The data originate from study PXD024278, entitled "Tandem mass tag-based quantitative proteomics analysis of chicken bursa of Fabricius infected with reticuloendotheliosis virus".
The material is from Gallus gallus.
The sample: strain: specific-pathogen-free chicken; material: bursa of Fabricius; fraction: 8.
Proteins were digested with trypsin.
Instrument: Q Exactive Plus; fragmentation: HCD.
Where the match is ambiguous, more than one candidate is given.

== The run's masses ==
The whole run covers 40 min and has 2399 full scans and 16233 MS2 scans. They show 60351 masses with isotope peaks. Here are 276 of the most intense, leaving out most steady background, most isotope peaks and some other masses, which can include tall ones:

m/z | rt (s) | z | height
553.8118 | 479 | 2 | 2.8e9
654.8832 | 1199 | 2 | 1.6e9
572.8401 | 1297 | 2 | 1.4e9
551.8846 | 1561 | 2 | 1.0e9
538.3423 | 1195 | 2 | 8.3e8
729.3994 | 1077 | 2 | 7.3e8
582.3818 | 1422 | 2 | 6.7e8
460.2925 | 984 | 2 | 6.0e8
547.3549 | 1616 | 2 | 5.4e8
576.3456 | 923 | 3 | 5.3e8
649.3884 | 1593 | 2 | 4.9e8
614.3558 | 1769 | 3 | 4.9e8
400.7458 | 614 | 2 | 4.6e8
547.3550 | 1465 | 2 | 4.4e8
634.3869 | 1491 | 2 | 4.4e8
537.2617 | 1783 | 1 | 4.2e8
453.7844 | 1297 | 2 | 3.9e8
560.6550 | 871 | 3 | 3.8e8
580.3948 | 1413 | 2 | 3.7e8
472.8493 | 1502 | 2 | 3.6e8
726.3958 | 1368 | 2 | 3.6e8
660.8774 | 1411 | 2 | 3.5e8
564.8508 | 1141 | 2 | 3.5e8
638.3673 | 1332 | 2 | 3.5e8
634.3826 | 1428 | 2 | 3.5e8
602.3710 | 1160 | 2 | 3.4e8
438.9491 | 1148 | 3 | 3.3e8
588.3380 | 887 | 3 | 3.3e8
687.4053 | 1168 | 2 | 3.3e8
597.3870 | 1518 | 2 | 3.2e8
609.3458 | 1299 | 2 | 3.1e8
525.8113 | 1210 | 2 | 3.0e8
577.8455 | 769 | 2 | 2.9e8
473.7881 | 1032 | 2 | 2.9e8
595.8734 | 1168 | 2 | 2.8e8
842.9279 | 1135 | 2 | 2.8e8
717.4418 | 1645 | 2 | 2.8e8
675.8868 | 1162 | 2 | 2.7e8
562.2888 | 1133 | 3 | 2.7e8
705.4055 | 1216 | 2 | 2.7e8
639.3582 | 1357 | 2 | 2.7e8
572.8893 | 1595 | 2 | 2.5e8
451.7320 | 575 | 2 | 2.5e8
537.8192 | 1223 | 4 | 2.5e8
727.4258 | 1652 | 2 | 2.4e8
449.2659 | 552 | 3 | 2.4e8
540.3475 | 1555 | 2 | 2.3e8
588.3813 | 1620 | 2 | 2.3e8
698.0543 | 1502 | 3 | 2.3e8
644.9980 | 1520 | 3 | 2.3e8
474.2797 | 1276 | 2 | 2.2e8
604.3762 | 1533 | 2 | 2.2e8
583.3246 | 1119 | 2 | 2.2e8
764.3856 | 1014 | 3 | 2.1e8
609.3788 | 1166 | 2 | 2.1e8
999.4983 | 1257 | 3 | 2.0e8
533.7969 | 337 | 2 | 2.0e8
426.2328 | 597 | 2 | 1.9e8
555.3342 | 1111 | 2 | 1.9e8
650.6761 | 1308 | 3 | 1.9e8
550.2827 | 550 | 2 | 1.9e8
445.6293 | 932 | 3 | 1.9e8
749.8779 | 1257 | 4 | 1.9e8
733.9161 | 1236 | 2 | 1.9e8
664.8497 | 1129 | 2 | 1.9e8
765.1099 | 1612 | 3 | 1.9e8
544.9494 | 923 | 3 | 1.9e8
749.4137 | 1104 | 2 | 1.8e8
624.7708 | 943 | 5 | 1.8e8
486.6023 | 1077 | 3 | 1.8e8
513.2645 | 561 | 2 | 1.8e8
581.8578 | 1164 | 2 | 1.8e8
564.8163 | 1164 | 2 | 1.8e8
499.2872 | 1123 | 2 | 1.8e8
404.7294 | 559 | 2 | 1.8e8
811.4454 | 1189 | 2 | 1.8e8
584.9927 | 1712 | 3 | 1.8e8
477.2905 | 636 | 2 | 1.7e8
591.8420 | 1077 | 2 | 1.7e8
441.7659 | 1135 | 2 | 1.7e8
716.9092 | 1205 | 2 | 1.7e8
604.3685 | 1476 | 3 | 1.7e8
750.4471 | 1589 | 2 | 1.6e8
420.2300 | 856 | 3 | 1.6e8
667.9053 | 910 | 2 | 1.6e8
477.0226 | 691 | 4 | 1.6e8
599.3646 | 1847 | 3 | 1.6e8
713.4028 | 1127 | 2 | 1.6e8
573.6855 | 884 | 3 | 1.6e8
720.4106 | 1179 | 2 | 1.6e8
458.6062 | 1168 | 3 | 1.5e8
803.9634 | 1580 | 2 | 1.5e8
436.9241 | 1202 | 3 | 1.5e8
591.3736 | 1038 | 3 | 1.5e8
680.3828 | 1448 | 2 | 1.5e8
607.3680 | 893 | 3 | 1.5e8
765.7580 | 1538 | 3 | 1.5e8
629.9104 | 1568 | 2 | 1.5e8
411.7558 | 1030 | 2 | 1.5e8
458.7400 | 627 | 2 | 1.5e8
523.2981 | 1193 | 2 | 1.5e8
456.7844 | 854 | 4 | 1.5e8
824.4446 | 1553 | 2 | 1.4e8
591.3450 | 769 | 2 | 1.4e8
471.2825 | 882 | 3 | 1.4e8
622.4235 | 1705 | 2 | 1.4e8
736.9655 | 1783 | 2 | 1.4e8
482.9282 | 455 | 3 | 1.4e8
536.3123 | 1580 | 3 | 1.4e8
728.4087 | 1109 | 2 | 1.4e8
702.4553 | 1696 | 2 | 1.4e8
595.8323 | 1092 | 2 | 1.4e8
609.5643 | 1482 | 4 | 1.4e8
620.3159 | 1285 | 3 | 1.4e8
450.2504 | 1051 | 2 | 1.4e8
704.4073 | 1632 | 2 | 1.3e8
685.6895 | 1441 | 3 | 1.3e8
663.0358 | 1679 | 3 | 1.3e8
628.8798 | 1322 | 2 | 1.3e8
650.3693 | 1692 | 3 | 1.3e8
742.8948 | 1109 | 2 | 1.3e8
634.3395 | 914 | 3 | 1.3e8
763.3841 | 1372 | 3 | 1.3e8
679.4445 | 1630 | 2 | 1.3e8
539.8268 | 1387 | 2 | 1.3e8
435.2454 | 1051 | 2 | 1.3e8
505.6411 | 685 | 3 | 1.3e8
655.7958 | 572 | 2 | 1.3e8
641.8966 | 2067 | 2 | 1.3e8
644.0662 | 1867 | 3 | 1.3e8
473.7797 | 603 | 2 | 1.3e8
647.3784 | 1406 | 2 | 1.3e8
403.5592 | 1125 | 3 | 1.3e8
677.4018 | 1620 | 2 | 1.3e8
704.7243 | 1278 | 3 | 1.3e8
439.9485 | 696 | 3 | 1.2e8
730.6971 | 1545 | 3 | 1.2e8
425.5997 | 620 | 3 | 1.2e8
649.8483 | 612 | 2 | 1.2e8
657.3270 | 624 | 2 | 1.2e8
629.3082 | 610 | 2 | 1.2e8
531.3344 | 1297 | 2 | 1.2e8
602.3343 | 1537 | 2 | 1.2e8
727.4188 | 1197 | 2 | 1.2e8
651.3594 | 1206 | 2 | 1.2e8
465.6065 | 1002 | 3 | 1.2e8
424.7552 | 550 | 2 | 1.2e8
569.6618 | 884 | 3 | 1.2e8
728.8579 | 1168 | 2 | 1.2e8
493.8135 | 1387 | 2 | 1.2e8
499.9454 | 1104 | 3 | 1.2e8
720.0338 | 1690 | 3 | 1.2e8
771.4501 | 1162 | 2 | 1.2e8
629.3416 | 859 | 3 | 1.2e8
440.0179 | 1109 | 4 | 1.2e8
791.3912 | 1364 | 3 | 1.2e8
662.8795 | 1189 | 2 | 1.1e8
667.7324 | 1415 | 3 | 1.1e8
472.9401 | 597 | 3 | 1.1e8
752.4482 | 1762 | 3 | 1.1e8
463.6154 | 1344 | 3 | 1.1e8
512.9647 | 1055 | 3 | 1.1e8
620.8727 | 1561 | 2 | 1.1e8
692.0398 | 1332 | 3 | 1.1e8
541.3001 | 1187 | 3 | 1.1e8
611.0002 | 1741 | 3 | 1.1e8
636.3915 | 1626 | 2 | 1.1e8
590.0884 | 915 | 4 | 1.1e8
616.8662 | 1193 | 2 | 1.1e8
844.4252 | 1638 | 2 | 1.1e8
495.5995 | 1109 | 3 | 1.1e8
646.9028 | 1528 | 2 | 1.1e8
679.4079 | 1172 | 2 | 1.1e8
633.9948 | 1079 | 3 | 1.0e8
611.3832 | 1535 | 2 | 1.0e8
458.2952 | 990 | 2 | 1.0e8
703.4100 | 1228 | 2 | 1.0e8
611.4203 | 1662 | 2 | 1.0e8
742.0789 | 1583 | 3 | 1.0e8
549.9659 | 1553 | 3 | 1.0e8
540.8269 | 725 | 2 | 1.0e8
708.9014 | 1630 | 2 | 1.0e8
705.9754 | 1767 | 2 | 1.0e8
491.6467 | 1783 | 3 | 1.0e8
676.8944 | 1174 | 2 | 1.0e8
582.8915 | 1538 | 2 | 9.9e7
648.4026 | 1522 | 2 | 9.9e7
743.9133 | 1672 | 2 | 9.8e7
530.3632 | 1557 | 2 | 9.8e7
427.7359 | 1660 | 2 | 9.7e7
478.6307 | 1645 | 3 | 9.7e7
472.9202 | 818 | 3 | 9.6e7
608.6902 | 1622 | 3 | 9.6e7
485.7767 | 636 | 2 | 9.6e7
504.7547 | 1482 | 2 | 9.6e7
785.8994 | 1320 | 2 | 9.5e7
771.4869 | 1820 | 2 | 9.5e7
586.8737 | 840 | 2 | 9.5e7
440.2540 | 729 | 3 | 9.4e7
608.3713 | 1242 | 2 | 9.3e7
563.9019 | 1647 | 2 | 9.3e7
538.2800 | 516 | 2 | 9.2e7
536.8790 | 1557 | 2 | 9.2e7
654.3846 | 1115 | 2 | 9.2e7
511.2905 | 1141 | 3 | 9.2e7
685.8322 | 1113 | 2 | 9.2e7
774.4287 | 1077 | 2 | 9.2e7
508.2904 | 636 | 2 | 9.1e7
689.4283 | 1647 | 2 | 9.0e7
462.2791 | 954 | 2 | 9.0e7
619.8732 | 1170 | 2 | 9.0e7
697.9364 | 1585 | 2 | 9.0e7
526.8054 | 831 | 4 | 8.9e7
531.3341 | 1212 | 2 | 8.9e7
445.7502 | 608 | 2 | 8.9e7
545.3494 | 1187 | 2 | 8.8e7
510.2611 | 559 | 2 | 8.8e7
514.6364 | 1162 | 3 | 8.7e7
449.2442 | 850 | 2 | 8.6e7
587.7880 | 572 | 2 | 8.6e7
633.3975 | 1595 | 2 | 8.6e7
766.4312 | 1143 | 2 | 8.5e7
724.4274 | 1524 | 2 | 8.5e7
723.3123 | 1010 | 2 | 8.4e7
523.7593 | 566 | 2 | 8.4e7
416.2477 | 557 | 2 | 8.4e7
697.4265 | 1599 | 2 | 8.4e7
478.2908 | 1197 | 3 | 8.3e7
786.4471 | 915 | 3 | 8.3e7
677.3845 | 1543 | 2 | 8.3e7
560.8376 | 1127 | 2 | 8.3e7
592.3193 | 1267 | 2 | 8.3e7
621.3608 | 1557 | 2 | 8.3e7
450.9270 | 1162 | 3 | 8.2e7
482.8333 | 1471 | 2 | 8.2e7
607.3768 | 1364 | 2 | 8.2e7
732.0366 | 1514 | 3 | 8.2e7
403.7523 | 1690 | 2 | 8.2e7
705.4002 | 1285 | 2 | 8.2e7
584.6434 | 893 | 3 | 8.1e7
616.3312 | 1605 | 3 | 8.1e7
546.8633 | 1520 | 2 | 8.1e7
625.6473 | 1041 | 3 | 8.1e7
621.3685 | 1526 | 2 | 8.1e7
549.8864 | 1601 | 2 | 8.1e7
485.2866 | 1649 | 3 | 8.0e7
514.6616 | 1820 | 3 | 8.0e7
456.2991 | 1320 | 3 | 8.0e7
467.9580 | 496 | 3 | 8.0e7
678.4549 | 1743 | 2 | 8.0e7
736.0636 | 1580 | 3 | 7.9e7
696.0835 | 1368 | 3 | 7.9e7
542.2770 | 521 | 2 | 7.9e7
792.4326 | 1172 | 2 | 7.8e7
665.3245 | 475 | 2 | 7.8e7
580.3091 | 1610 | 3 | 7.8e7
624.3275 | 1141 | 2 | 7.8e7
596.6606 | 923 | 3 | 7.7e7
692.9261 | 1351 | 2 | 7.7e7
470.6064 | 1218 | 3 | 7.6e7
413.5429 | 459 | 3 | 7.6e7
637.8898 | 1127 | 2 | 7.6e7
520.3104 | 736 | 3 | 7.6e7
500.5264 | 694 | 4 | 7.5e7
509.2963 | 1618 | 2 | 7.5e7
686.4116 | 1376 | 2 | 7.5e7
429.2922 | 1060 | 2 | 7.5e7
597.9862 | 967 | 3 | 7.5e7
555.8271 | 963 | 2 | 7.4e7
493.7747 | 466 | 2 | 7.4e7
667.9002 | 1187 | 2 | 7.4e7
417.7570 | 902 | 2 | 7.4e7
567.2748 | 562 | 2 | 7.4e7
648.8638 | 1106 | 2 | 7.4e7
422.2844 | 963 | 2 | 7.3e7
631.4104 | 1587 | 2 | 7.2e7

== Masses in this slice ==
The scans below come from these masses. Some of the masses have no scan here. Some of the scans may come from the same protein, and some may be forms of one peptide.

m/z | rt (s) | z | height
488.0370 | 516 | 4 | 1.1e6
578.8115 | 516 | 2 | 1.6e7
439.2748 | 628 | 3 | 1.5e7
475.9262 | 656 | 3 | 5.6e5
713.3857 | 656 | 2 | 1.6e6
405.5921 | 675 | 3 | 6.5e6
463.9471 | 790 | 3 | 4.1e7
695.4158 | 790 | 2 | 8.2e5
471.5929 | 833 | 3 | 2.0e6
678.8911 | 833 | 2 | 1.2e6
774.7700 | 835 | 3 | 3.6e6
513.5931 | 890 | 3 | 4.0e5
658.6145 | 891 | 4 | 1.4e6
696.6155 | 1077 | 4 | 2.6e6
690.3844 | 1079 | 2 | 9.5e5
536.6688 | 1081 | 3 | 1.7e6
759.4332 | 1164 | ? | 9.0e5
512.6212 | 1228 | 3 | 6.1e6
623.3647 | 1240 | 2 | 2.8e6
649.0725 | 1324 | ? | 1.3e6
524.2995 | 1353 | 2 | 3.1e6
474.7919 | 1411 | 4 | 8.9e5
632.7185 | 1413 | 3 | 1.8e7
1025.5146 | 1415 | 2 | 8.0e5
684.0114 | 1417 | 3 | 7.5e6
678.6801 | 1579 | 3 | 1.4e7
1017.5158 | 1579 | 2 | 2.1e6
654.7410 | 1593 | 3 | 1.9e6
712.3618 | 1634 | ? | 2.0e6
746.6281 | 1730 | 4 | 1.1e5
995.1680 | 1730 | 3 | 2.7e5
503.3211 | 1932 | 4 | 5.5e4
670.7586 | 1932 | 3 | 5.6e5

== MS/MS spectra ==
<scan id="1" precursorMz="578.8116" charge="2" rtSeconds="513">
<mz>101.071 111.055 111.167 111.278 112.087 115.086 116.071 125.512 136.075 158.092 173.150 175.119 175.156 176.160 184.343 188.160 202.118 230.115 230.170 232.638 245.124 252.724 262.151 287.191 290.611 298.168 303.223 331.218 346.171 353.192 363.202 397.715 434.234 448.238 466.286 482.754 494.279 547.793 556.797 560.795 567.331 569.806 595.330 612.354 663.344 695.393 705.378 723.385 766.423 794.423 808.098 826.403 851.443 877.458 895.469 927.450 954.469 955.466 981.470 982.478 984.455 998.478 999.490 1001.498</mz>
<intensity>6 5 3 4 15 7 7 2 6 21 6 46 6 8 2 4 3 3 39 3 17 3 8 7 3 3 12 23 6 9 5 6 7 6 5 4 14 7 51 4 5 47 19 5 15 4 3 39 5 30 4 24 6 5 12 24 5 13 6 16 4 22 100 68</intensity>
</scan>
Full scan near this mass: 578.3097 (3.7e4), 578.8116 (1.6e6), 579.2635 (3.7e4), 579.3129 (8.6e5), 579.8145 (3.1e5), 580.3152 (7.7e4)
Candidates, best first:
1. (+229.16)-TYTQATSR: 0.99
Protein: Catalase (CAT, A0A8V0ZVL2)
Fragment ions: {"imm. Q": 101.071, "imm. R-NH3": 112.087, "imm. Y": 136.075, "y1-NH3": 158.092, "y1": 175.119, "internal TQ-CO": 202.118, "internal TQ": 230.115, "tag ion": 230.170, "y2-NH3": 245.124, "y2": 262.151, "a1": 303.223, "b1": 331.218, "y3-NH3": 346.171, "y3": 363.202, "y4": 434.234, "a2": 466.286, "b2": 494.279, "a3": 567.331, "parent-H2O 2+": 569.806, "b3": 595.330, "y6": 663.344, "a4": 695.393, "b4-H2O": 705.378, "b4": 723.385, "a5": 766.423, "b5": 794.423, "y7": 826.403, "b6-H2O": 877.458, "b6": 895.469}

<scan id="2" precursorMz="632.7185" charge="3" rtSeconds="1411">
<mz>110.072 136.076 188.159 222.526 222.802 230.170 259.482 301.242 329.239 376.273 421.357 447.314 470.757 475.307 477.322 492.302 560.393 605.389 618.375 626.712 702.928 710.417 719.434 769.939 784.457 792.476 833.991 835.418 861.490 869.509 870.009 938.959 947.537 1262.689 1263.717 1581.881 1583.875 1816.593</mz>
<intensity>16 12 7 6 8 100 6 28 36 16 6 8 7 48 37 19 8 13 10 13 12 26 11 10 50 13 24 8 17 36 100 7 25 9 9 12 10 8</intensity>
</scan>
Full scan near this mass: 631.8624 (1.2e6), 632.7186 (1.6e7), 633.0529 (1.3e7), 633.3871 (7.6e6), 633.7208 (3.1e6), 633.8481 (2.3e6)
Candidates, best first:
1. (+229.16)-VYINLDK(+229.16)DTK(+229.16): 0.99
Protein: NADH dehydrogenase [ubiquinone] iron-sulfur protein 6, mitochondrial (NDUFS6, A0A8V0XV78)
Fragment ions: {"imm. Y": 136.076, "tag ion": 230.170, "a1": 301.242, "b1": 329.239, "y1": 376.273, "y4 2+": 475.307, "y2": 477.322, "b2": 492.302, "b3": 605.389, "parent-H2O 3+": 626.712, "y8 2+": 702.928, "b8 2+": 710.417, "b4": 719.434, "y9 2+": 784.457, "b6": 947.537}

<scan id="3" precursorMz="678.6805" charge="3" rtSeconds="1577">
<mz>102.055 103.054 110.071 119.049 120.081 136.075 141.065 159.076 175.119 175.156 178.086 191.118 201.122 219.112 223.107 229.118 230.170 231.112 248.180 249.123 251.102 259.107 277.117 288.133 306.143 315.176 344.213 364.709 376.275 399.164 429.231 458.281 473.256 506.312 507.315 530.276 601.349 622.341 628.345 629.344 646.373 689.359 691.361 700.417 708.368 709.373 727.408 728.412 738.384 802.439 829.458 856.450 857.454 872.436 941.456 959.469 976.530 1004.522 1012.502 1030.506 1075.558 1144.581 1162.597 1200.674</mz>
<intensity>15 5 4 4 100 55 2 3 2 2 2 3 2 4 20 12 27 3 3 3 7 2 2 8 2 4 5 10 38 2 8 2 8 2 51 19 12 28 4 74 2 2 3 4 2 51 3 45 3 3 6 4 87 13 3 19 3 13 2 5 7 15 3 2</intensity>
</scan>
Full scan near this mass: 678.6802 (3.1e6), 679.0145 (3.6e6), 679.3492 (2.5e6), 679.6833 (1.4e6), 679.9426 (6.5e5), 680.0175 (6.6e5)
Candidates, best first:
1. (+229.16)-NEGVVEFASYSDMK(+229.16): 0.99
Protein: Serine/arginine-rich splicing factor 5a (SRSF5A, A0A8V0Z7S3)
Fragment ions: {"imm. E": 102.055, "imm. F": 120.081, "imm. Y": 136.075, "internal AS-H2O": 141.065, "internal AS": 159.076, "internal FA-CO": 191.118, "internal VE-CO": 201.122, "internal FA": 219.112, "internal SY-CO": 223.107, "internal VE": 229.118, "tag ion": 230.170, "internal EF-CO": 249.123, "internal SY": 251.102, "internal EF-H2O": 259.107, "internal EF": 277.117, "internal FAS-H2O": 288.133, "internal FAS": 306.143, "b1": 344.213, "y1": 376.275, "b2": 473.256, "y2": 507.315, "b3": 530.276, "a4": 601.349, "y3": 622.341, "b4": 629.344, "y4-H2O": 691.361, "a5": 700.417, "y4": 709.373, "b5": 728.412, "a6": 829.458, "b6": 857.454, "y5": 872.436, "y6-H2O": 941.456, "y6": 959.469, "a7": 976.530, "b7": 1004.522, "y7-H2O": 1012.502, "y7": 1030.506, "b8": 1075.558, "b9-H2O": 1144.581, "b9": 1162.597}

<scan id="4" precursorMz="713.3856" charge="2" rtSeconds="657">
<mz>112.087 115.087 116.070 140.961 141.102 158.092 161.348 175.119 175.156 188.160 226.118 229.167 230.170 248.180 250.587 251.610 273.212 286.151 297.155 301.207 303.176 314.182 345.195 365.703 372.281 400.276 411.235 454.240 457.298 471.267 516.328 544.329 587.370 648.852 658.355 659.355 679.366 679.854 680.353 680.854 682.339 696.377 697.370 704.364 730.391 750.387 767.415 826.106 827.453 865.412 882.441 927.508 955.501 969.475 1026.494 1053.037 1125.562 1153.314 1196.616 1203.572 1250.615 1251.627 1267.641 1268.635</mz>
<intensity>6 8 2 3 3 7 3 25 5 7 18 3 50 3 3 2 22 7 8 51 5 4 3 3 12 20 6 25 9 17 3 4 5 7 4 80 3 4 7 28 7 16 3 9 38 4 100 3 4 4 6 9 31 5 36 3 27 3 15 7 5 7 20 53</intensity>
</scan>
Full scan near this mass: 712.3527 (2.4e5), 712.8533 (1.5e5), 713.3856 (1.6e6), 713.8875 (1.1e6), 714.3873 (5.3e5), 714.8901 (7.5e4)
Candidates, best first:
1. (+229.16)-AVGSDAPQPAGAR: 0.99
Protein: HPS6 biogenesis of lysosomal organelles complex 2 subunit 3 (HPS6, E1C2Y8)
Fragment ions: {"imm. R-NH3": 112.087, "y1-NH3": 158.092, "y1": 175.119, "internal PQ": 226.118, "tag ion": 230.170, "a1": 273.212, "y3-NH3": 286.151, "internal APQ": 297.155, "b1": 301.207, "y3": 303.176, "a2": 372.281, "b2": 400.276, "y5-NH3": 454.240, "b3": 457.298, "y5": 471.267, "b4": 544.329, "b5": 659.355, "y7": 696.377, "b6": 730.391, "y8-NH3": 750.387, "y8": 767.415, "y9-NH3": 865.412, "y9": 882.441, "a8": 927.508, "b8": 955.501, "y10": 969.475, "y11": 1026.494, "y12": 1125.562}

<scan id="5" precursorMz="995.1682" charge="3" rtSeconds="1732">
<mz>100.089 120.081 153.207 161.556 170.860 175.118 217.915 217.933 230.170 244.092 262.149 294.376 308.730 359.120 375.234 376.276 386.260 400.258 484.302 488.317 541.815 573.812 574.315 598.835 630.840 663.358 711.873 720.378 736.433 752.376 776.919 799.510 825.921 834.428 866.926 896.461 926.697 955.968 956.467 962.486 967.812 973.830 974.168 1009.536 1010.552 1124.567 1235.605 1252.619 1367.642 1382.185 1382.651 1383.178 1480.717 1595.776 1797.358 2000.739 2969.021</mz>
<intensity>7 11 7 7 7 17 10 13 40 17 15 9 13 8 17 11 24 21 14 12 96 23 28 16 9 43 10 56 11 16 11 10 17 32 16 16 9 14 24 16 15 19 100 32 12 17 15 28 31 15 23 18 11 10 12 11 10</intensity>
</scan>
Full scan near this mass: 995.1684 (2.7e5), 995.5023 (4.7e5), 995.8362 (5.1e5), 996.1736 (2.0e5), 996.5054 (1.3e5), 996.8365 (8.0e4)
Candidates, best first:
1. (+229.16)-M(+15.99)K(+229.16)EPADNENLDQDLC(+57.02)TFLISR: 0.99
Protein: Phosphatidylinositol 3-kinase catalytic subunit type 3 (PIK3C3, A0A3Q2UDQ7)
Fragment ions: {"imm. F": 120.081, "y1": 175.118, "tag ion": 230.170, "y2": 262.149, "internal DNE": 359.120, "y3": 375.234, "y4": 488.317, "b6 2+": 573.812, "b6 2+ iso1": 574.315, "b7 2+": 630.840, "y6": 736.433, "b9 2+": 752.376, "y7": 896.461, "parent-CH4SO 3+": 973.830, "y8": 1009.536, "y9": 1124.567, "y10-NH3": 1235.605, "y10": 1252.619, "y11": 1367.642, "y12": 1480.717}

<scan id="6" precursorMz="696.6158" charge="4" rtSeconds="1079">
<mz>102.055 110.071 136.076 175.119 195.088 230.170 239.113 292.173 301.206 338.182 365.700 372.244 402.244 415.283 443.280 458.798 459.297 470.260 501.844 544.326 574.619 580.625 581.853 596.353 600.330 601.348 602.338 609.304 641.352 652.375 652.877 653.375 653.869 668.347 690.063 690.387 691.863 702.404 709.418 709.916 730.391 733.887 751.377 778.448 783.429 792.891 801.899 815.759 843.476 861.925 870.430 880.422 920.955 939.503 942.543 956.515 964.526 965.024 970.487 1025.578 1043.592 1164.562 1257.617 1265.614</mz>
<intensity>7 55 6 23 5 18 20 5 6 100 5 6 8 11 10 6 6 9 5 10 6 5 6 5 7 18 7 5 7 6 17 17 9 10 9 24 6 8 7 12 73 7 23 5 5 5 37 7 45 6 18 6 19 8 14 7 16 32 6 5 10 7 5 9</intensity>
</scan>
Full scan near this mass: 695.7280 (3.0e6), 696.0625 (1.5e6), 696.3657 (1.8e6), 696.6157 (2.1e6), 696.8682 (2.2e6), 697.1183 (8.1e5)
Candidates, best first:
1. (+229.16)-AAATGELVTHTGQVYDEK(+229.16)DYR isolated at M+1: 0.99
Protein: NADH dehydrogenase [ubiquinone] iron-sulfur protein 6, mitochondrial (NDUFS6, A0A8V0XV78)
Fragment ions: {"imm. E": 102.055, "imm. H": 110.071, "imm. Y": 136.076, "y1": 175.119, "tag ion": 230.170, "internal TH": 239.113, "b1": 301.206, "y2": 338.182, "b2": 372.244, "a3": 415.283, "b3": 443.280, "y5 2+": 470.260, "b4": 544.326, "y12 3+": 580.625, "b5": 601.348, "internal DEK(+229.16)": 602.338, "y7 2+": 609.304, "b11 2+": 641.352, "parent-H2O 4+": 691.863, "b6": 730.391, "b13 2+": 733.887, "y10 2+": 751.377, "b14 2+": 783.429, "y11-H2O 2+": 792.891, "y11 2+": 801.899, "b19 3+": 815.759, "b7": 843.476, "y12-NH3 2+": 861.925, "y12 2+": 870.430, "y13 2+": 920.955, "y5": 939.503, "b8": 942.543, "y14 2+": 970.487, "b9-H2O": 1025.578, "b9": 1043.592}

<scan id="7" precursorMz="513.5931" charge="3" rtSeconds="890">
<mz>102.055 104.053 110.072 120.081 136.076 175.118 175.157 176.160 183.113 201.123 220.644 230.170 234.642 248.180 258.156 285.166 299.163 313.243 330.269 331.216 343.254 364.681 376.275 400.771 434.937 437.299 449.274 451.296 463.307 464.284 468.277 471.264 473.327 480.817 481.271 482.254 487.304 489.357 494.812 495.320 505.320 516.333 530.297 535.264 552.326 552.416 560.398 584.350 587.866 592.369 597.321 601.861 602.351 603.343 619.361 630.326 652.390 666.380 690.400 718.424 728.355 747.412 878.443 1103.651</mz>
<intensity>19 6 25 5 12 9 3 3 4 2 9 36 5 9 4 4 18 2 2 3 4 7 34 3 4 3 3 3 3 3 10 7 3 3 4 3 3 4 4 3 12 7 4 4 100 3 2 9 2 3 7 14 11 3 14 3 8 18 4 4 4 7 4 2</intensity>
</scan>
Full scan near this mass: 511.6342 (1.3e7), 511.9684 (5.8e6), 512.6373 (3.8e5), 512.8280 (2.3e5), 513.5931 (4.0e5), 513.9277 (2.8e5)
Candidates, best first:
1. (+229.16)-THEMYLNVM(+15.99)R: 0.98
Protein: Phosphatidylinositol 3-kinase catalytic subunit type 3 (PIK3C3, A0A3Q2UDQ7)
Fragment ions: {"imm. E": 102.055, "imm. M": 104.053, "imm. H": 110.072, "imm. Y": 136.076, "y1": 175.118, "tag ion": 230.170, "b2 2+": 234.642, "y2-CH4SO": 258.156, "b3 2+": 299.163, "b1": 331.216, "b4 2+": 364.681, "b2": 468.277, "y4-CH4SO": 471.264, "y4": 535.264, "y5-CH4SO": 584.350, "b3": 597.321, "b4": 728.355, "y6-CH4SO": 747.412}

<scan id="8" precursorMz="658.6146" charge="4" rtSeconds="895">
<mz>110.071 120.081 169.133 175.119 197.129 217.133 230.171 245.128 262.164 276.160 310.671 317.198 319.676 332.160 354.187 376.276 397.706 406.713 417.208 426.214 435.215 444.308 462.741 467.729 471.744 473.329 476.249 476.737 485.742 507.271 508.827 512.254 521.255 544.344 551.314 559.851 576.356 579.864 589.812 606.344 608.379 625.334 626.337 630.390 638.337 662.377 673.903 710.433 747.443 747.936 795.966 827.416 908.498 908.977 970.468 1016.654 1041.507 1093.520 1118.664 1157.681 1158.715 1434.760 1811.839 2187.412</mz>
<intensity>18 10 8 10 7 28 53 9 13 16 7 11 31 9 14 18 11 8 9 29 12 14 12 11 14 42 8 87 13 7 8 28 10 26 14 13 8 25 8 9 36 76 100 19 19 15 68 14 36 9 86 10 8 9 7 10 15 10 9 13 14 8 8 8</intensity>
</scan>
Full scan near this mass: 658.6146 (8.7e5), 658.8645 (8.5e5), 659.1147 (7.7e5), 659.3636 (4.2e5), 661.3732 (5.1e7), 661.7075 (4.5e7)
Candidates, best first:
1. (+229.16)-SPHSSSGTAPFSTAAEGK(+229.16)PK(+229.16): 0.99
Protein: Coiled-coil-helix-coiled-coil-helix domain containing 6 (CHCHD6, A0A8V1AFP9)
Fragment ions: {"imm. H": 110.071, "imm. F": 120.081, "internal PF-CO": 217.133, "tag ion": 230.171, "internal PF": 245.128, "b3 2+": 276.160, "b4-H2O 2+": 310.671, "b1": 317.198, "b4 2+": 319.676, "internal PFS": 332.160, "b5-H2O 2+": 354.187, "y1": 376.276, "b6-H2O 2+": 397.706, "b6 2+": 406.713, "b7-H2O 2+": 426.214, "b7 2+": 435.215, "y4 2+": 444.308, "y2": 473.329, "b8-H2O 2+": 476.737, "b8 2+": 485.742, "y5 2+": 508.827, "b9-H2O 2+": 512.254, "b9 2+": 521.255, "y6 2+": 544.344, "b3": 551.314, "y7 2+": 579.864, "y8 2+": 630.390, "b4": 638.337, "y9 2+": 673.903, "y10 2+": 747.443, "y11 2+": 795.966, "b8": 970.468, "y5": 1016.654, "b9": 1041.507, "y7": 1158.715}

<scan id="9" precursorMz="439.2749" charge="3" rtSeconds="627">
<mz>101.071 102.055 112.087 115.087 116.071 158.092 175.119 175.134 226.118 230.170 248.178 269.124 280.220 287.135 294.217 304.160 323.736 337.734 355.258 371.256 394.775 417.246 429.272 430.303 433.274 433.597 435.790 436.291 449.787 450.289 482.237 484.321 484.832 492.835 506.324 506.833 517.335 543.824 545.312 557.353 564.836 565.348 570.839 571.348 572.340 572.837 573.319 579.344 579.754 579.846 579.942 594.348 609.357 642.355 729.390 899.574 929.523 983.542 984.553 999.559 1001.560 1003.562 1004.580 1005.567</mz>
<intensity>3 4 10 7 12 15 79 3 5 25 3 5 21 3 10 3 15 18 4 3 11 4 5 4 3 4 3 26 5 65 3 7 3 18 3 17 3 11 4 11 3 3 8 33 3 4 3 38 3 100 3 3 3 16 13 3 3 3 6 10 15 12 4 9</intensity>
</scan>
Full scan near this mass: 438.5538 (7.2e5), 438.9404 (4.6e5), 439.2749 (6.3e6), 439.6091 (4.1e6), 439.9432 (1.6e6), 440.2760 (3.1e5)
Candidates, best first:
1. (+229.16)-K(+229.16)SPQLER: 0.99
Protein: RNA cytosine-C(5)-methyltransferase NSUN2 (NSUN2, Q5ZLV4)
Fragment ions: {"imm. Q": 101.071, "imm. E": 102.055, "imm. R-NH3": 112.087, "y1-NH3": 158.092, "y1": 175.119, "tag ion": 230.170, "y2-NH3": 287.135, "b1 2+": 294.217, "y2": 304.160, "b2 2+": 337.734, "y3": 417.246, "parent-H2O 3+": 433.274, "parent-NH3 3+": 433.597, "b4 2+": 450.289, "b5 2+": 506.833, "y4": 545.312, "b6 2+": 571.348, "y5": 642.355, "y6": 729.390, "b4": 899.574}

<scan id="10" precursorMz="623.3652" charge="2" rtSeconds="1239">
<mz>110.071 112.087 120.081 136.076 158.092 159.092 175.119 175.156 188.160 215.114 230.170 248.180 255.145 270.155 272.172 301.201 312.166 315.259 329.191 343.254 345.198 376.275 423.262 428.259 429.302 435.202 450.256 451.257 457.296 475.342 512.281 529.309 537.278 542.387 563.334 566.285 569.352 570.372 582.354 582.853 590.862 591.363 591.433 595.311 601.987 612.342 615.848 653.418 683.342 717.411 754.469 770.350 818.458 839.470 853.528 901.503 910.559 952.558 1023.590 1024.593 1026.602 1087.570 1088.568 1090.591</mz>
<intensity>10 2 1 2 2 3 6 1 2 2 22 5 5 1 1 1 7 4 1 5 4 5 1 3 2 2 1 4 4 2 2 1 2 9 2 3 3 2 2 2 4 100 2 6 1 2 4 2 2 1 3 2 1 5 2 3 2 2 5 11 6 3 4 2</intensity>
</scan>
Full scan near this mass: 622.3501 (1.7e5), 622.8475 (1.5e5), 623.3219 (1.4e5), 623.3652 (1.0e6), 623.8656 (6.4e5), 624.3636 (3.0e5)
Candidates, best first:
1. (+229.16)-LNIM(+15.99)TVGPR: 0.99
Protein: Catalase (CAT, A0A8V0ZVL2)
Fragment ions: {"imm. R-NH3": 112.087, "y1-NH3": 158.092, "y1": 175.119, "tag ion": 230.170, "y2-NH3": 255.145, "y2": 272.172, "y3-NH3": 312.166, "a1": 315.259, "y3": 329.191, "b1": 343.254, "y4": 428.259, "a2": 429.302, "b2": 457.296, "y5-NH3": 512.281, "y5": 529.309, "a3": 542.387, "b3": 570.372, "parent-CH4SO 2+": 591.363, "y6-CH4SO": 612.342, "b4-CH4SO": 653.418, "b4": 717.411, "b5": 818.458, "y8-CH4SO": 839.470, "b6-CH4SO": 853.528}

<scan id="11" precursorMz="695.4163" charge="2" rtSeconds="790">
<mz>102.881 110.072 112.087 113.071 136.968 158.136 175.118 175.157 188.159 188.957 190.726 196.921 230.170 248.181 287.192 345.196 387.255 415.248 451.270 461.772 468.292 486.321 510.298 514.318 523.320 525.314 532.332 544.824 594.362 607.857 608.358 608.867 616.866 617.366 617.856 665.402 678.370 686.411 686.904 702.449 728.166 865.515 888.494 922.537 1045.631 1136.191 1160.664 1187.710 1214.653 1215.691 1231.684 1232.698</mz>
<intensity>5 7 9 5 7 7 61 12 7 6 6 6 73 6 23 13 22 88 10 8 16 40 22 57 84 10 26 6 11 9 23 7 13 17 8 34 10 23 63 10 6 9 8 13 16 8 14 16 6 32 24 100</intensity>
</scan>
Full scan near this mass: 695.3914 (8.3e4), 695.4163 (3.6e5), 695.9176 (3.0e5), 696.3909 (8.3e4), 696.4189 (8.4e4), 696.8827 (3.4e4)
Candidates, best first:
1. (+229.16)-DK(+229.16)YGPPVR: 0.98
Protein: RRM domain-containing protein (RCJMB04_20j14, Q5ZJ59)
Fragment ions: {"imm. R-NH3": 112.087, "y1": 175.118, "tag ion": 230.170, "b1": 345.196, "y4-NH3": 451.270, "b4 2+": 461.772, "y4": 468.292, "b5 2+": 510.298, "y7 2+": 523.320, "y5": 525.314, "b7 2+": 608.358, "parent-H2O 2+": 686.411, "parent-NH3 2+": 686.904, "b2": 702.449, "b3": 865.515, "b4": 922.537, "y7": 1045.631}

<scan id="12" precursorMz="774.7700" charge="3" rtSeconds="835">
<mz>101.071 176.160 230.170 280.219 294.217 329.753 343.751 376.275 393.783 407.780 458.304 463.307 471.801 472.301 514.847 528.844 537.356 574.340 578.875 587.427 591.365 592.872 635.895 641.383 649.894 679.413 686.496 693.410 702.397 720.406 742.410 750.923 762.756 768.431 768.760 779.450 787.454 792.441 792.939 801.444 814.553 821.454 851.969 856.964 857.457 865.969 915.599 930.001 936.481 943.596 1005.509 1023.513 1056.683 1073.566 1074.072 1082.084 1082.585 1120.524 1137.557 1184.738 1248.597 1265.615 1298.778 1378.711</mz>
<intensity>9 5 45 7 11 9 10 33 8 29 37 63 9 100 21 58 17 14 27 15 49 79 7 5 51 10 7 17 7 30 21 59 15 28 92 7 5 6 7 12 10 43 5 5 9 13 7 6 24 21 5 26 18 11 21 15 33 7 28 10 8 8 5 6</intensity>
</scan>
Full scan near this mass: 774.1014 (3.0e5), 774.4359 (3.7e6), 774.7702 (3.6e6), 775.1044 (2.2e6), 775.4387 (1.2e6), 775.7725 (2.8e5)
Candidates, best first:
1. (+229.16)-K(+229.16)VQELQNSDTEQSK(+229.16) isolated at M+1: 0.99
Protein: RNA cytosine-C(5)-methyltransferase NSUN2 (NSUN2, Q5ZLV4)
Fragment ions: {"imm. Q": 101.071, "tag ion": 230.170, "b1 2+": 294.217, "b2 2+": 343.751, "y1": 376.275, "b3 2+": 407.780, "y2": 463.307, "b4 2+": 472.301, "b5 2+": 528.844, "y3-NH3": 574.340, "b1": 587.427, "y3": 591.365, "b6 2+": 592.872, "b7-NH3 2+": 641.383, "b7 2+": 649.894, "b2": 686.496, "b8 2+": 693.410, "y4-H2O": 702.397, "y4": 720.406, "b9-NH3 2+": 742.410, "b9 2+": 750.923, "parent-H2O 3+": 768.431, "parent-NH3 3+": 768.760, "b10-H2O 2+": 792.441, "b10-NH3 2+": 792.939, "b10 2+": 801.444, "b3": 814.553, "y5": 821.454, "b11-H2O 2+": 856.964, "b11-NH3 2+": 857.457, "b11 2+": 865.969, "a4": 915.599, "b12 2+": 930.001, "y6": 936.481, "b4": 943.596, "y7-H2O": 1005.509, "y7": 1023.513, "b5": 1056.683, "y8-NH3": 1120.524, "y8": 1137.557, "b6": 1184.738, "y9-NH3": 1248.597, "y9": 1265.615, "b7": 1298.778, "y10": 1378.711}

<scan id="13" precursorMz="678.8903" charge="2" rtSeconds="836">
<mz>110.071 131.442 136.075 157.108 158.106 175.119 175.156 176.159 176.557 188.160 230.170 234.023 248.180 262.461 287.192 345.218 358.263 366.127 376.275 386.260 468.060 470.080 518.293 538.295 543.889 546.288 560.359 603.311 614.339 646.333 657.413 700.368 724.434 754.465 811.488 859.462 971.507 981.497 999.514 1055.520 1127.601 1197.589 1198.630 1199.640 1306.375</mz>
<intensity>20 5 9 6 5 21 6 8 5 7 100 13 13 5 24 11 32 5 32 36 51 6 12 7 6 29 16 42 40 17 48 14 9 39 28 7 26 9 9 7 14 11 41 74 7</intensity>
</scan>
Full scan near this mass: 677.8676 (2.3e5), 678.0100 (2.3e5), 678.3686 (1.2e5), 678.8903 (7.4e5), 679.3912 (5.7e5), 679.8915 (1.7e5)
Candidates, best first:
1. (+229.16)-GVC(+57.02)GPPPSK(+229.16): 0.99
Protein: RNA cytosine-C(5)-methyltransferase NSUN2 (NSUN2, Q5ZLV4)
Fragment ions: {"tag ion": 230.170, "b1": 287.192, "a2": 358.263, "y1": 376.275, "b2": 386.260, "a3": 518.293, "b3": 546.288, "y3": 560.359, "b4": 603.311, "y4": 657.413, "b5": 700.368, "y5": 754.465, "y6": 811.488, "y7": 971.507, "b8": 981.497}

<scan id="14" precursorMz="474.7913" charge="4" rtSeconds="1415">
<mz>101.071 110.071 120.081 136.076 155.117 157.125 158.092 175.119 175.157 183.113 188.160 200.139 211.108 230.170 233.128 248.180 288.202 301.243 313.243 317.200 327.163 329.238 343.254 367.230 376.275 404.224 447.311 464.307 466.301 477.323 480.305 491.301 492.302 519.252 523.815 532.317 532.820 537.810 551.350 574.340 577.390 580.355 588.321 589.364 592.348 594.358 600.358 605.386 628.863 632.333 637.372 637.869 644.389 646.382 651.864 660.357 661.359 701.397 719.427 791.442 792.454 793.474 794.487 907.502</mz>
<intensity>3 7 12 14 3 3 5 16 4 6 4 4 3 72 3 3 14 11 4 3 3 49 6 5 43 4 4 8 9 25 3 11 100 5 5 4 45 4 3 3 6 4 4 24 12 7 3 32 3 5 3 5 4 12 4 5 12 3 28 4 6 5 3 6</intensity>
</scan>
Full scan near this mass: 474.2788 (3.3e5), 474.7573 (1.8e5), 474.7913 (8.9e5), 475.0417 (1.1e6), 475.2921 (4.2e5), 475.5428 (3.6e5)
Same neutral mass as scan 2, at another charge and at about the same time. Recurring here: that scan's b1, b2, b3, b4, y1 and y2.
Candidates, best first:
1. (+229.16)-VYINLDK(+229.16)DTK(+229.16): 0.99
Protein: NADH dehydrogenase [ubiquinone] iron-sulfur protein 6, mitochondrial (NDUFS6, A0A8V0XV78)
Fragment ions: {"imm. Y": 136.076, "tag ion": 230.170, "a1": 301.243, "b1": 329.238, "y1": 376.275, "a2": 464.307, "y4-H2O 2+": 466.301, "y2": 477.323, "b2": 492.302, "y5-H2O 2+": 523.815, "y5 2+": 532.820, "y3-H2O": 574.340, "a3": 577.390, "y6-H2O 2+": 580.355, "internal DK(+229.16)D": 588.321, "y6 2+": 589.364, "y3": 592.348, "b3": 605.386, "y7-NH3 2+": 637.869, "b7-NH3 2+": 644.389, "y7 2+": 646.382, "internal LDK(+229.16)D": 701.397, "b4": 719.427}

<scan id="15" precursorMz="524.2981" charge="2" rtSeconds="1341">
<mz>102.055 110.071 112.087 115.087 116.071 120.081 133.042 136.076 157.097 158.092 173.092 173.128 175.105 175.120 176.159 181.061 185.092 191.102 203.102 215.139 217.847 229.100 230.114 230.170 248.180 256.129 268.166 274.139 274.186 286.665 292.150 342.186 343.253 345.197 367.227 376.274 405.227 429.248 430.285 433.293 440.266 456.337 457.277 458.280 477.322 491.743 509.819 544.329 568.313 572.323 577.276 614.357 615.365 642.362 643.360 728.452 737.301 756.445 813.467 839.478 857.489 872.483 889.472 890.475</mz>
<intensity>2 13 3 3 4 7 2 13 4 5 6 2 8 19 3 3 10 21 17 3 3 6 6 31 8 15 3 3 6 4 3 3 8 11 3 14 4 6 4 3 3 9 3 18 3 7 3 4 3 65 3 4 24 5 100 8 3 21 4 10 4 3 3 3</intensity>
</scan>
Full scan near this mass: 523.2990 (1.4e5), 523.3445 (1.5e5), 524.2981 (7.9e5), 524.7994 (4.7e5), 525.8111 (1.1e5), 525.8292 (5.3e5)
Candidates, best first:
1. (+229.16)-DLNAITTA: 0.99
Protein: Neogenin (Q90610)
Fragment ions: {"y2-H2O": 173.092, "internal TT-H2O": 185.092, "y2": 191.102, "internal TT": 203.102, "internal IT": 215.139, "tag ion": 230.170, "y3-H2O": 274.139, "y3": 292.150, "b1": 345.197, "a2": 430.285, "b2-H2O": 440.266, "b2": 458.280, "a3": 544.329, "b3": 572.323, "a4": 615.365, "b4": 643.360, "a5": 728.452, "b5": 756.445, "b6-H2O": 839.478, "b6": 857.489}

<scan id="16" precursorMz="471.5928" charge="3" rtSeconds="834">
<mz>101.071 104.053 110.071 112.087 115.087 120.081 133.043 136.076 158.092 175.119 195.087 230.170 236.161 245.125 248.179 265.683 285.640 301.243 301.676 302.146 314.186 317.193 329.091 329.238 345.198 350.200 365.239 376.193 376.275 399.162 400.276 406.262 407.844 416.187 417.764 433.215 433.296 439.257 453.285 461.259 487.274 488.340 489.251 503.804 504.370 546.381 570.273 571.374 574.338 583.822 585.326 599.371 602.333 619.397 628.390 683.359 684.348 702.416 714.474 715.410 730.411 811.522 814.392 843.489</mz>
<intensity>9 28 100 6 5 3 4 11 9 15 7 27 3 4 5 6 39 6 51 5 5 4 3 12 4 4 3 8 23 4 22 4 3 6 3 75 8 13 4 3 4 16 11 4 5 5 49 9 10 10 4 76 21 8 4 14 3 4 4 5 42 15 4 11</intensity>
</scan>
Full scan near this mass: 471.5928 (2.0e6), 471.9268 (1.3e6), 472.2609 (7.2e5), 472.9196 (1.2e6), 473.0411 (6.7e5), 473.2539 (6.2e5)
Candidates, best first:
1. (+229.16)-VAAQMLHGGGSR: 0.99
Protein: Carnitine O-acetyltransferase (CRAT, A0A8V1AHE6)
Fragment ions: {"imm. Q": 101.071, "imm. M": 104.053, "imm. H": 110.071, "imm. R-NH3": 112.087, "y1-NH3": 158.092, "y1": 175.119, "internal HG": 195.087, "tag ion": 230.170, "y2-NH3": 245.125, "y6 2+": 285.640, "a1": 301.243, "y3-NH3": 302.146, "b1": 329.238, "y4": 376.193, "b2": 400.276, "y5-NH3": 416.187, "y5": 433.215, "y6": 570.273, "a4": 571.374, "b4": 599.371, "y7": 683.359, "a5": 702.416, "b5": 730.411, "y8": 814.392, "b6": 843.489}

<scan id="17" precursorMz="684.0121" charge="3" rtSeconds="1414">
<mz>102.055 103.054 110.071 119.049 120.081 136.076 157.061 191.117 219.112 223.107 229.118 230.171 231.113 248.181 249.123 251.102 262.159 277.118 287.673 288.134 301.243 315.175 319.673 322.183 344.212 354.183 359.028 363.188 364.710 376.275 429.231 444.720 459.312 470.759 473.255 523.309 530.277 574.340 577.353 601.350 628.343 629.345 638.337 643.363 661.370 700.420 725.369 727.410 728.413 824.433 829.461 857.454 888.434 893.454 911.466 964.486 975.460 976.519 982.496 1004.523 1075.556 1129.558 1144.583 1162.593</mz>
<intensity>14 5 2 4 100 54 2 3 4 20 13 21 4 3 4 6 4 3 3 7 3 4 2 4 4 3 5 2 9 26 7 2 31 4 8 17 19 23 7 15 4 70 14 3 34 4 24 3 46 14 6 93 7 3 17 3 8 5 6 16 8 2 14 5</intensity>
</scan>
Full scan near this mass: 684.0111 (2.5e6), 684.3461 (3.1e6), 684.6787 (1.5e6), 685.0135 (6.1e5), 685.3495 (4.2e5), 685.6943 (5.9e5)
Compared with scan 3, the neutral mass is about 15.99 Da heavier. Recurring here: that scan's b3, b4, b5, b6, b7, b8, b9 and y1. Moved by the same mass: that scan's y2 to 523.309, y3 to 638.337, y4 to 725.369, y5 to 888.434, y6 to 975.460.
Candidates, best first:
1. (+229.16)-NEGVVEFASYSDM(+15.99)K(+229.16): 0.99
Protein: Serine/arginine-rich splicing factor 5a (SRSF5A, A0A8V0Z7S3)
Fragment ions: {"imm. E": 102.055, "imm. F": 120.081, "imm. Y": 136.076, "internal FA-CO": 191.117, "internal FA": 219.112, "internal SY-CO": 223.107, "internal VE": 229.118, "tag ion": 230.171, "internal EF-CO": 249.123, "internal SY": 251.102, "y2 2+": 262.159, "internal EF": 277.118, "y3-CH4SO 2+": 287.673, "y3 2+": 319.673, "b1": 344.212, "y4-H2O 2+": 354.183, "y4 2+": 363.188, "y1": 376.275, "y5 2+": 444.720, "y2-CH4SO": 459.312, "b2": 473.255, "y2": 523.309, "b3": 530.277, "y3-CH4SO": 574.340, "a4": 601.350, "b4": 629.345, "y3": 638.337, "y4-CH4SO": 661.370, "a5": 700.420, "y4": 725.369, "b5": 728.413, "y5-CH4SO": 824.433, "a6": 829.461, "b6": 857.454, "y5": 888.434, "y6-CH4SO": 911.466, "y6": 975.460, "b7": 1004.523, "b8": 1075.556, "b9-H2O": 1144.583, "b9": 1162.593}

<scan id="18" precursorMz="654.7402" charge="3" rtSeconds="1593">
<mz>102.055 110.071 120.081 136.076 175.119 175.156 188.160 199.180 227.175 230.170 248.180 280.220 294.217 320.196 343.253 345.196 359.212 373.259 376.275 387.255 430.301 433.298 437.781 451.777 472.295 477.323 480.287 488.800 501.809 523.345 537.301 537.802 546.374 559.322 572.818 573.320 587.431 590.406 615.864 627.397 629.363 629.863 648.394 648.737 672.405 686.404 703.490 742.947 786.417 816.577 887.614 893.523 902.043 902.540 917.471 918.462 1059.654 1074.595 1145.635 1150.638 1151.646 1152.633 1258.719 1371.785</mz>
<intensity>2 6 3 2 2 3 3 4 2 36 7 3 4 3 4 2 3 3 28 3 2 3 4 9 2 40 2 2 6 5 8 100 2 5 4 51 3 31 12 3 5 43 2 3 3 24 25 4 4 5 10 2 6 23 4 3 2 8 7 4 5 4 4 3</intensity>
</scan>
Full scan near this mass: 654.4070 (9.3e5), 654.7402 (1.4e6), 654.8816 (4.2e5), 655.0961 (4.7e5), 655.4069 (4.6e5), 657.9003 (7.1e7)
Candidates, best first:
1. (+229.16)-K(+229.16)WEGDAILITK(+229.16) isolated at M+1: 0.99
Protein: DNA repair and recombination protein RAD54B (RAD54B, Q9DG67)
Fragment ions: {"imm. E": 102.055, "internal IL-CO": 199.180, "internal IL": 227.175, "tag ion": 230.170, "b1 2+": 294.217, "y1": 376.275, "b2 2+": 387.255, "b3 2+": 451.777, "y2": 477.323, "b4 2+": 480.287, "b5 2+": 537.802, "b6 2+": 573.320, "b1": 587.431, "y3": 590.406, "b7 2+": 629.863, "b8 2+": 686.404, "y4": 703.490, "b9 2+": 742.947, "y5": 816.577, "y6": 887.614, "b3": 902.540, "y8": 1059.654, "b5": 1074.595, "b6": 1145.635, "b7": 1258.719}

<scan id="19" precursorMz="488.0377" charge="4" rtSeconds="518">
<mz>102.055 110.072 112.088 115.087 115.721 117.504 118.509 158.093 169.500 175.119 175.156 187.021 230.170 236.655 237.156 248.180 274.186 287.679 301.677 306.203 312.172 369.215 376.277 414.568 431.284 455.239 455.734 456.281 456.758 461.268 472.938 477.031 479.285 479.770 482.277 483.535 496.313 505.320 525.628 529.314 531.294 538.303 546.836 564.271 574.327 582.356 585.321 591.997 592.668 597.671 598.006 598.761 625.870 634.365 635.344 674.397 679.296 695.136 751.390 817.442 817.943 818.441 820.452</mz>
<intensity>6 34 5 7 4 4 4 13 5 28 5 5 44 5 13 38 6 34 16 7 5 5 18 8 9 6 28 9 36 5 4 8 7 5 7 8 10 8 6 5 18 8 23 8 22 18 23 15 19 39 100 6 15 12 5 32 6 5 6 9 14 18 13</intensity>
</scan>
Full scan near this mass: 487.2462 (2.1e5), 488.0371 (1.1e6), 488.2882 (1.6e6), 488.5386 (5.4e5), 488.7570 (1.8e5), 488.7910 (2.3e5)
Candidates, best first:
1. (+229.16)-SREPSATK(+229.16)EEK(+229.16): 0.99
Protein: DNA repair and recombination protein RAD54B (RAD54B, Q9DG67)
Fragment ions: {"imm. E": 102.055, "imm. R-NH3": 112.088, "tag ion": 230.170, "b2 2+": 237.156, "b3 2+": 301.677, "y1": 376.277, "b2-NH3": 456.281, "b9 3+": 482.277, "parent-H2O 4+": 483.535, "y4 2+": 496.313, "y2": 505.320, "y5 2+": 546.836, "y6 2+": 582.356, "b3-NH3": 585.321, "y7 2+": 625.870, "y3": 634.365, "y8 2+": 674.397}

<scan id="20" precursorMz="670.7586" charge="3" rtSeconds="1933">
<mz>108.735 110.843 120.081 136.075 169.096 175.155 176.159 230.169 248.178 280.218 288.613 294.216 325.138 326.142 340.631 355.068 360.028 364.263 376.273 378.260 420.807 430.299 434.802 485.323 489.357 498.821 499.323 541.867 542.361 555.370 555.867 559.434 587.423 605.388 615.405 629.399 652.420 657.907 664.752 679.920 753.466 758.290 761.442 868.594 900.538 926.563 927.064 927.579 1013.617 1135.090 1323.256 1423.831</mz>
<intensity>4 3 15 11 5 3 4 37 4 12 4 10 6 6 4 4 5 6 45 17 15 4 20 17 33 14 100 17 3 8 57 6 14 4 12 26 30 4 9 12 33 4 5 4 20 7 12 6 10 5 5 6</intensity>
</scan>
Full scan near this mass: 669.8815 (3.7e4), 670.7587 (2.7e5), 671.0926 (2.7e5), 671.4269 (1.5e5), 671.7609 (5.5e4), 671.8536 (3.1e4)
Candidates, best first:
1. (+229.16)-K(+229.16)PALELFTYLK(+229.16): 0.99
Protein: Small ribosomal subunit protein mS29 (DAP3, A0A8V1ADP8)
Fragment ions: {"imm. F": 120.081, "imm. Y": 136.075, "internal PA": 169.096, "tag ion": 230.169, "b1 2+": 294.216, "y1": 376.273, "b3 2+": 378.260, "b4 2+": 434.802, "y2": 489.357, "b5 2+": 499.323, "b6 2+": 555.867, "a1": 559.434, "b1": 587.423, "b7 2+": 629.399, "y3": 652.420, "parent-H2O 3+": 664.752, "b8 2+": 679.920, "y4": 753.466, "b4": 868.594, "y5": 900.538, "y6": 1013.617, "y10": 1423.831}

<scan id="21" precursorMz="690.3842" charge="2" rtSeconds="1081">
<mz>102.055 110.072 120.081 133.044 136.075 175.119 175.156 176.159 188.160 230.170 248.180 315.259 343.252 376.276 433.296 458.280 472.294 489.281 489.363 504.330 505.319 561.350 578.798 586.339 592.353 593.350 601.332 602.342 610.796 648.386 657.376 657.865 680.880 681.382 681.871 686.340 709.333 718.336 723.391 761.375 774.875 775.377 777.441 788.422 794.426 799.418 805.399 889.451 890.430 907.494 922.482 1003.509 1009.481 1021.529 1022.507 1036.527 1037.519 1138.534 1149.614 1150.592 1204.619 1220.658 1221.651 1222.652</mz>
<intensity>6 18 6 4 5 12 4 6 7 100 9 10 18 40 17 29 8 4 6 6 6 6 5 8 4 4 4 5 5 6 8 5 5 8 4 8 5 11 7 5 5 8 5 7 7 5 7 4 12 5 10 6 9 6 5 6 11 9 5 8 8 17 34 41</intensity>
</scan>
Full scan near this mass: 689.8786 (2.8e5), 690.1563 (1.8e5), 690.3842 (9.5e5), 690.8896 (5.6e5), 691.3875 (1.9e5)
Candidates, best first:
1. (+229.16)-IN(+0.98)QAMSEK(+229.16): 0.99
Protein: L-gulonate 3-dehydrogenase (CRYL1, A0A8V0XPP8)
Fragment ions: {"imm. E": 102.055, "tag ion": 230.170, "a1": 315.259, "b1": 343.252, "y1": 376.276, "b2": 458.280, "y2": 505.319, "b3": 586.339, "y3": 592.353, "b4": 657.376, "parent-H2O 2+": 681.382, "parent-NH3 2+": 681.871, "y4": 723.391, "b5": 788.422, "y5": 794.426, "y6": 922.482, "y7": 1037.519}

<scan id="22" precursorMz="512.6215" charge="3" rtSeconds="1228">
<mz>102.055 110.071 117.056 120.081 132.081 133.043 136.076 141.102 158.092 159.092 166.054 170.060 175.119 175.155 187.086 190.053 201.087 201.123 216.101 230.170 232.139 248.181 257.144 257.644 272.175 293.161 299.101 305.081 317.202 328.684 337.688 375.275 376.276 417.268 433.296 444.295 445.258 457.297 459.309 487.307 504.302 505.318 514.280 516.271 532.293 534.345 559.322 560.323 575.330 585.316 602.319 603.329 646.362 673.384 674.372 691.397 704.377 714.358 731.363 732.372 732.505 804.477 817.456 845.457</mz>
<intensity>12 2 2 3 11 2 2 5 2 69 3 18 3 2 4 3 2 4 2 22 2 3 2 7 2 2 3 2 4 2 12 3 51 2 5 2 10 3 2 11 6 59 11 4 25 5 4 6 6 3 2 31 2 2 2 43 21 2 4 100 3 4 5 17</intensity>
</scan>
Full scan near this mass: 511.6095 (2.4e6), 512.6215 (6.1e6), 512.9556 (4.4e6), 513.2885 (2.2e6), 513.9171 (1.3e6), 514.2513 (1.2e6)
Candidates, best first:
1. (+229.16)-SQSAEIWEK(+229.16): 0.99
Protein: Arginine/serine-rich coiled-coil protein 2 (RSRC2, A0A8V1A5K0)
Fragment ions: {"imm. E": 102.055, "imm. W": 159.092, "internal AE": 201.087, "tag ion": 230.170, "b1": 317.202, "y3-NH3 2+": 337.688, "y1": 376.276, "a2": 417.268, "b2": 445.258, "y2-H2O": 487.307, "a3": 504.302, "y2": 505.318, "b3-H2O": 514.280, "b3": 532.293, "b4-H2O": 585.316, "b4": 603.329, "y3-H2O": 673.384, "y3-NH3": 674.372, "y3": 691.397, "a5": 704.377, "b5-H2O": 714.358, "b5": 732.372, "y4": 804.477, "a6": 817.456, "b6": 845.457}

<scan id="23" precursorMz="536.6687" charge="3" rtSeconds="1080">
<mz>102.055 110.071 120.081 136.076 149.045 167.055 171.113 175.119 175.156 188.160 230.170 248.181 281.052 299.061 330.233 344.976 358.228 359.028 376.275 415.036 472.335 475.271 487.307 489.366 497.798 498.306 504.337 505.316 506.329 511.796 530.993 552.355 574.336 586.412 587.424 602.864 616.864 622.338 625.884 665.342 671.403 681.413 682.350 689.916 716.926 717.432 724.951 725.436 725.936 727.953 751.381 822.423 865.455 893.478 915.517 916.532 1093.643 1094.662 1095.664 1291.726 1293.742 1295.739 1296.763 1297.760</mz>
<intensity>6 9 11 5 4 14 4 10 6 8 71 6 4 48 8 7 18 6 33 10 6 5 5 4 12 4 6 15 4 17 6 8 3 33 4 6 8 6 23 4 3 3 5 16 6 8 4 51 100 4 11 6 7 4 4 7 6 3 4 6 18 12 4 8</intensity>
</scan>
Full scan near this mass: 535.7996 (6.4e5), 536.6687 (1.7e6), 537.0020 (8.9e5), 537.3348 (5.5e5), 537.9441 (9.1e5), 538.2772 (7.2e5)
Candidates, best first:
1. (+229.16)-QFC(+57.02)K(+229.16)PIK(+229.16): 0.95
Protein: DNA repair and recombination protein RAD54B (RAD54B, Q9DG67)
Fragment ions: {"imm. F": 120.081, "tag ion": 230.170, "a1": 330.233, "b1": 358.228, "y1": 376.275, "y4 2+": 472.335, "b4 2+": 511.796, "parent-NH3 3+": 530.993, "y5 2+": 552.355, "y3": 586.412, "b6 2+": 616.864, "y6 2+": 625.884}
Another precursor seems to contribute: (+229.16)-GTSFEAAPTSGGSASVEK(+229.16) (4+), giving b3 475.271, y2 505.316, b4 622.338, b5 751.381, b6 822.423

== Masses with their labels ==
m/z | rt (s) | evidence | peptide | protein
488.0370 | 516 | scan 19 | (+229.16)-SREPSATK(+229.16)EEK(+229.16) | RAD54B
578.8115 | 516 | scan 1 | (+229.16)-TYTQATSR | CAT
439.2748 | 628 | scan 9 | (+229.16)-K(+229.16)SPQLER | NSUN2
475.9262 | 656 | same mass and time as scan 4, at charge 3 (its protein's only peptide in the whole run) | (+229.16)-AVGSDAPQPAGAR | HPS6 (rests on one peptide)
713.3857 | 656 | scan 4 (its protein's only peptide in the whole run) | (+229.16)-AVGSDAPQPAGAR | HPS6 (rests on one peptide)
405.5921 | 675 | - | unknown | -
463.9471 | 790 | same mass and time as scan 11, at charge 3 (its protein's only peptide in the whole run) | (+229.16)-DK(+229.16)YGPPVR | RRM domain-containing protein (Q5ZJ59) (rests on one peptide)
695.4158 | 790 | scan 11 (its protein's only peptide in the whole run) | (+229.16)-DK(+229.16)YGPPVR | RRM domain-containing protein (Q5ZJ59) (rests on one peptide)
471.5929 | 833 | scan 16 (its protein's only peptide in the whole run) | (+229.16)-VAAQMLHGGGSR | CRAT (rests on one peptide)
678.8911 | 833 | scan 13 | (+229.16)-GVC(+57.02)GPPPSK(+229.16) | NSUN2
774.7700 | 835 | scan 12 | (+229.16)-K(+229.16)VQELQNSDTEQSK(+229.16) isolated at M+1 | NSUN2
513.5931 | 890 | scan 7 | (+229.16)-THEMYLNVM(+15.99)R | PIK3C3
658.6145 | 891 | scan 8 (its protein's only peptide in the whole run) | (+229.16)-SPHSSSGTAPFSTAAEGK(+229.16)PK(+229.16) | CHCHD6 (rests on one peptide)
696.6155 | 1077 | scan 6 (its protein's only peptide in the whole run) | (+229.16)-AAATGELVTHTGQVYDEK(+229.16)DYR isolated at M+1 | NDUFS6 (rests on one peptide)
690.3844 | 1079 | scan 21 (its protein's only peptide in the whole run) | (+229.16)-IN(+0.98)QAMSEK(+229.16) | CRYL1 (rests on one peptide)
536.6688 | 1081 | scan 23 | (+229.16)-QFC(+57.02)K(+229.16)PIK(+229.16) | RAD54B
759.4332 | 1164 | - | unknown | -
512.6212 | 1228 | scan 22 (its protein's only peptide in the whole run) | (+229.16)-SQSAEIWEK(+229.16) | RSRC2 (rests on one peptide)
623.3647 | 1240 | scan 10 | (+229.16)-LNIM(+15.99)TVGPR | CAT
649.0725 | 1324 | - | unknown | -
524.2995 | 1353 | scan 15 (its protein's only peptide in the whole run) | (+229.16)-DLNAITTA | Neogenin (Q90610) (rests on one peptide)
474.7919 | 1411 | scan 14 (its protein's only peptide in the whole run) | (+229.16)-VYINLDK(+229.16)DTK(+229.16) | NDUFS6 (rests on one peptide)
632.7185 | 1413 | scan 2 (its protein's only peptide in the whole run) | (+229.16)-VYINLDK(+229.16)DTK(+229.16) | NDUFS6 (rests on one peptide)
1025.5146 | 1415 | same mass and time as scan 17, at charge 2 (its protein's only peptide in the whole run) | (+229.16)-NEGVVEFASYSDM(+15.99)K(+229.16) | SRSF5A (rests on one peptide)
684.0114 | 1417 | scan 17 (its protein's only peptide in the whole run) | (+229.16)-NEGVVEFASYSDM(+15.99)K(+229.16) | SRSF5A (rests on one peptide)
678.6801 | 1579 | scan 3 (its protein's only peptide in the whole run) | (+229.16)-NEGVVEFASYSDMK(+229.16) | SRSF5A (rests on one peptide)
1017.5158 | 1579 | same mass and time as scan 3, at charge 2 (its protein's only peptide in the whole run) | (+229.16)-NEGVVEFASYSDMK(+229.16) | SRSF5A (rests on one peptide)
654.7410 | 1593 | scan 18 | (+229.16)-K(+229.16)WEGDAILITK(+229.16) isolated at M+1 | RAD54B
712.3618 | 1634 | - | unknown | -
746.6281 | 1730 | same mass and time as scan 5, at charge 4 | (+229.16)-M(+15.99)K(+229.16)EPADNENLDQDLC(+57.02)TFLISR | PIK3C3
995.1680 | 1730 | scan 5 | (+229.16)-M(+15.99)K(+229.16)EPADNENLDQDLC(+57.02)TFLISR | PIK3C3
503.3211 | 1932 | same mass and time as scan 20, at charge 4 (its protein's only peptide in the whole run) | (+229.16)-K(+229.16)PALELFTYLK(+229.16) | DAP3 (rests on one peptide)
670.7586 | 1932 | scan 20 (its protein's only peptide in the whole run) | (+229.16)-K(+229.16)PALELFTYLK(+229.16) | DAP3 (rests on one peptide)

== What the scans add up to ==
- Scans 1 and 10: 2 peptides of Catalase (CAT, A0A8V0ZVL2). These scans cover residues 39-47 and 514-521 of its 530 residues.
- Scans 2, 6 and 14: 2 peptides of NADH dehydrogenase [ubiquinone] iron-sulfur protein 6, mitochondrial (NDUFS6, A0A8V0XV78). These scans cover residues 36-56 and 103-112 of its 128 residues.
- Scans 5 and 7: 2 peptides of Phosphatidylinositol 3-kinase catalytic subunit type 3 (PIK3C3, A0A3Q2UDQ7). These scans cover residues 491-511 and 542-551 of its 944 residues.
- Scans 9, 12 and 13: 3 peptides of RNA cytosine-C(5)-methyltransferase NSUN2 (NSUN2, Q5ZLV4). These scans cover residues 138-144, 481-494 and 496-504 of its 796 residues.
- Scans 18, 19 and 23: 3 peptides of DNA repair and recombination protein RAD54B (RAD54B, Q9DG67). These scans cover residues 145-155, 234-240 and 506-516 of its 918 residues.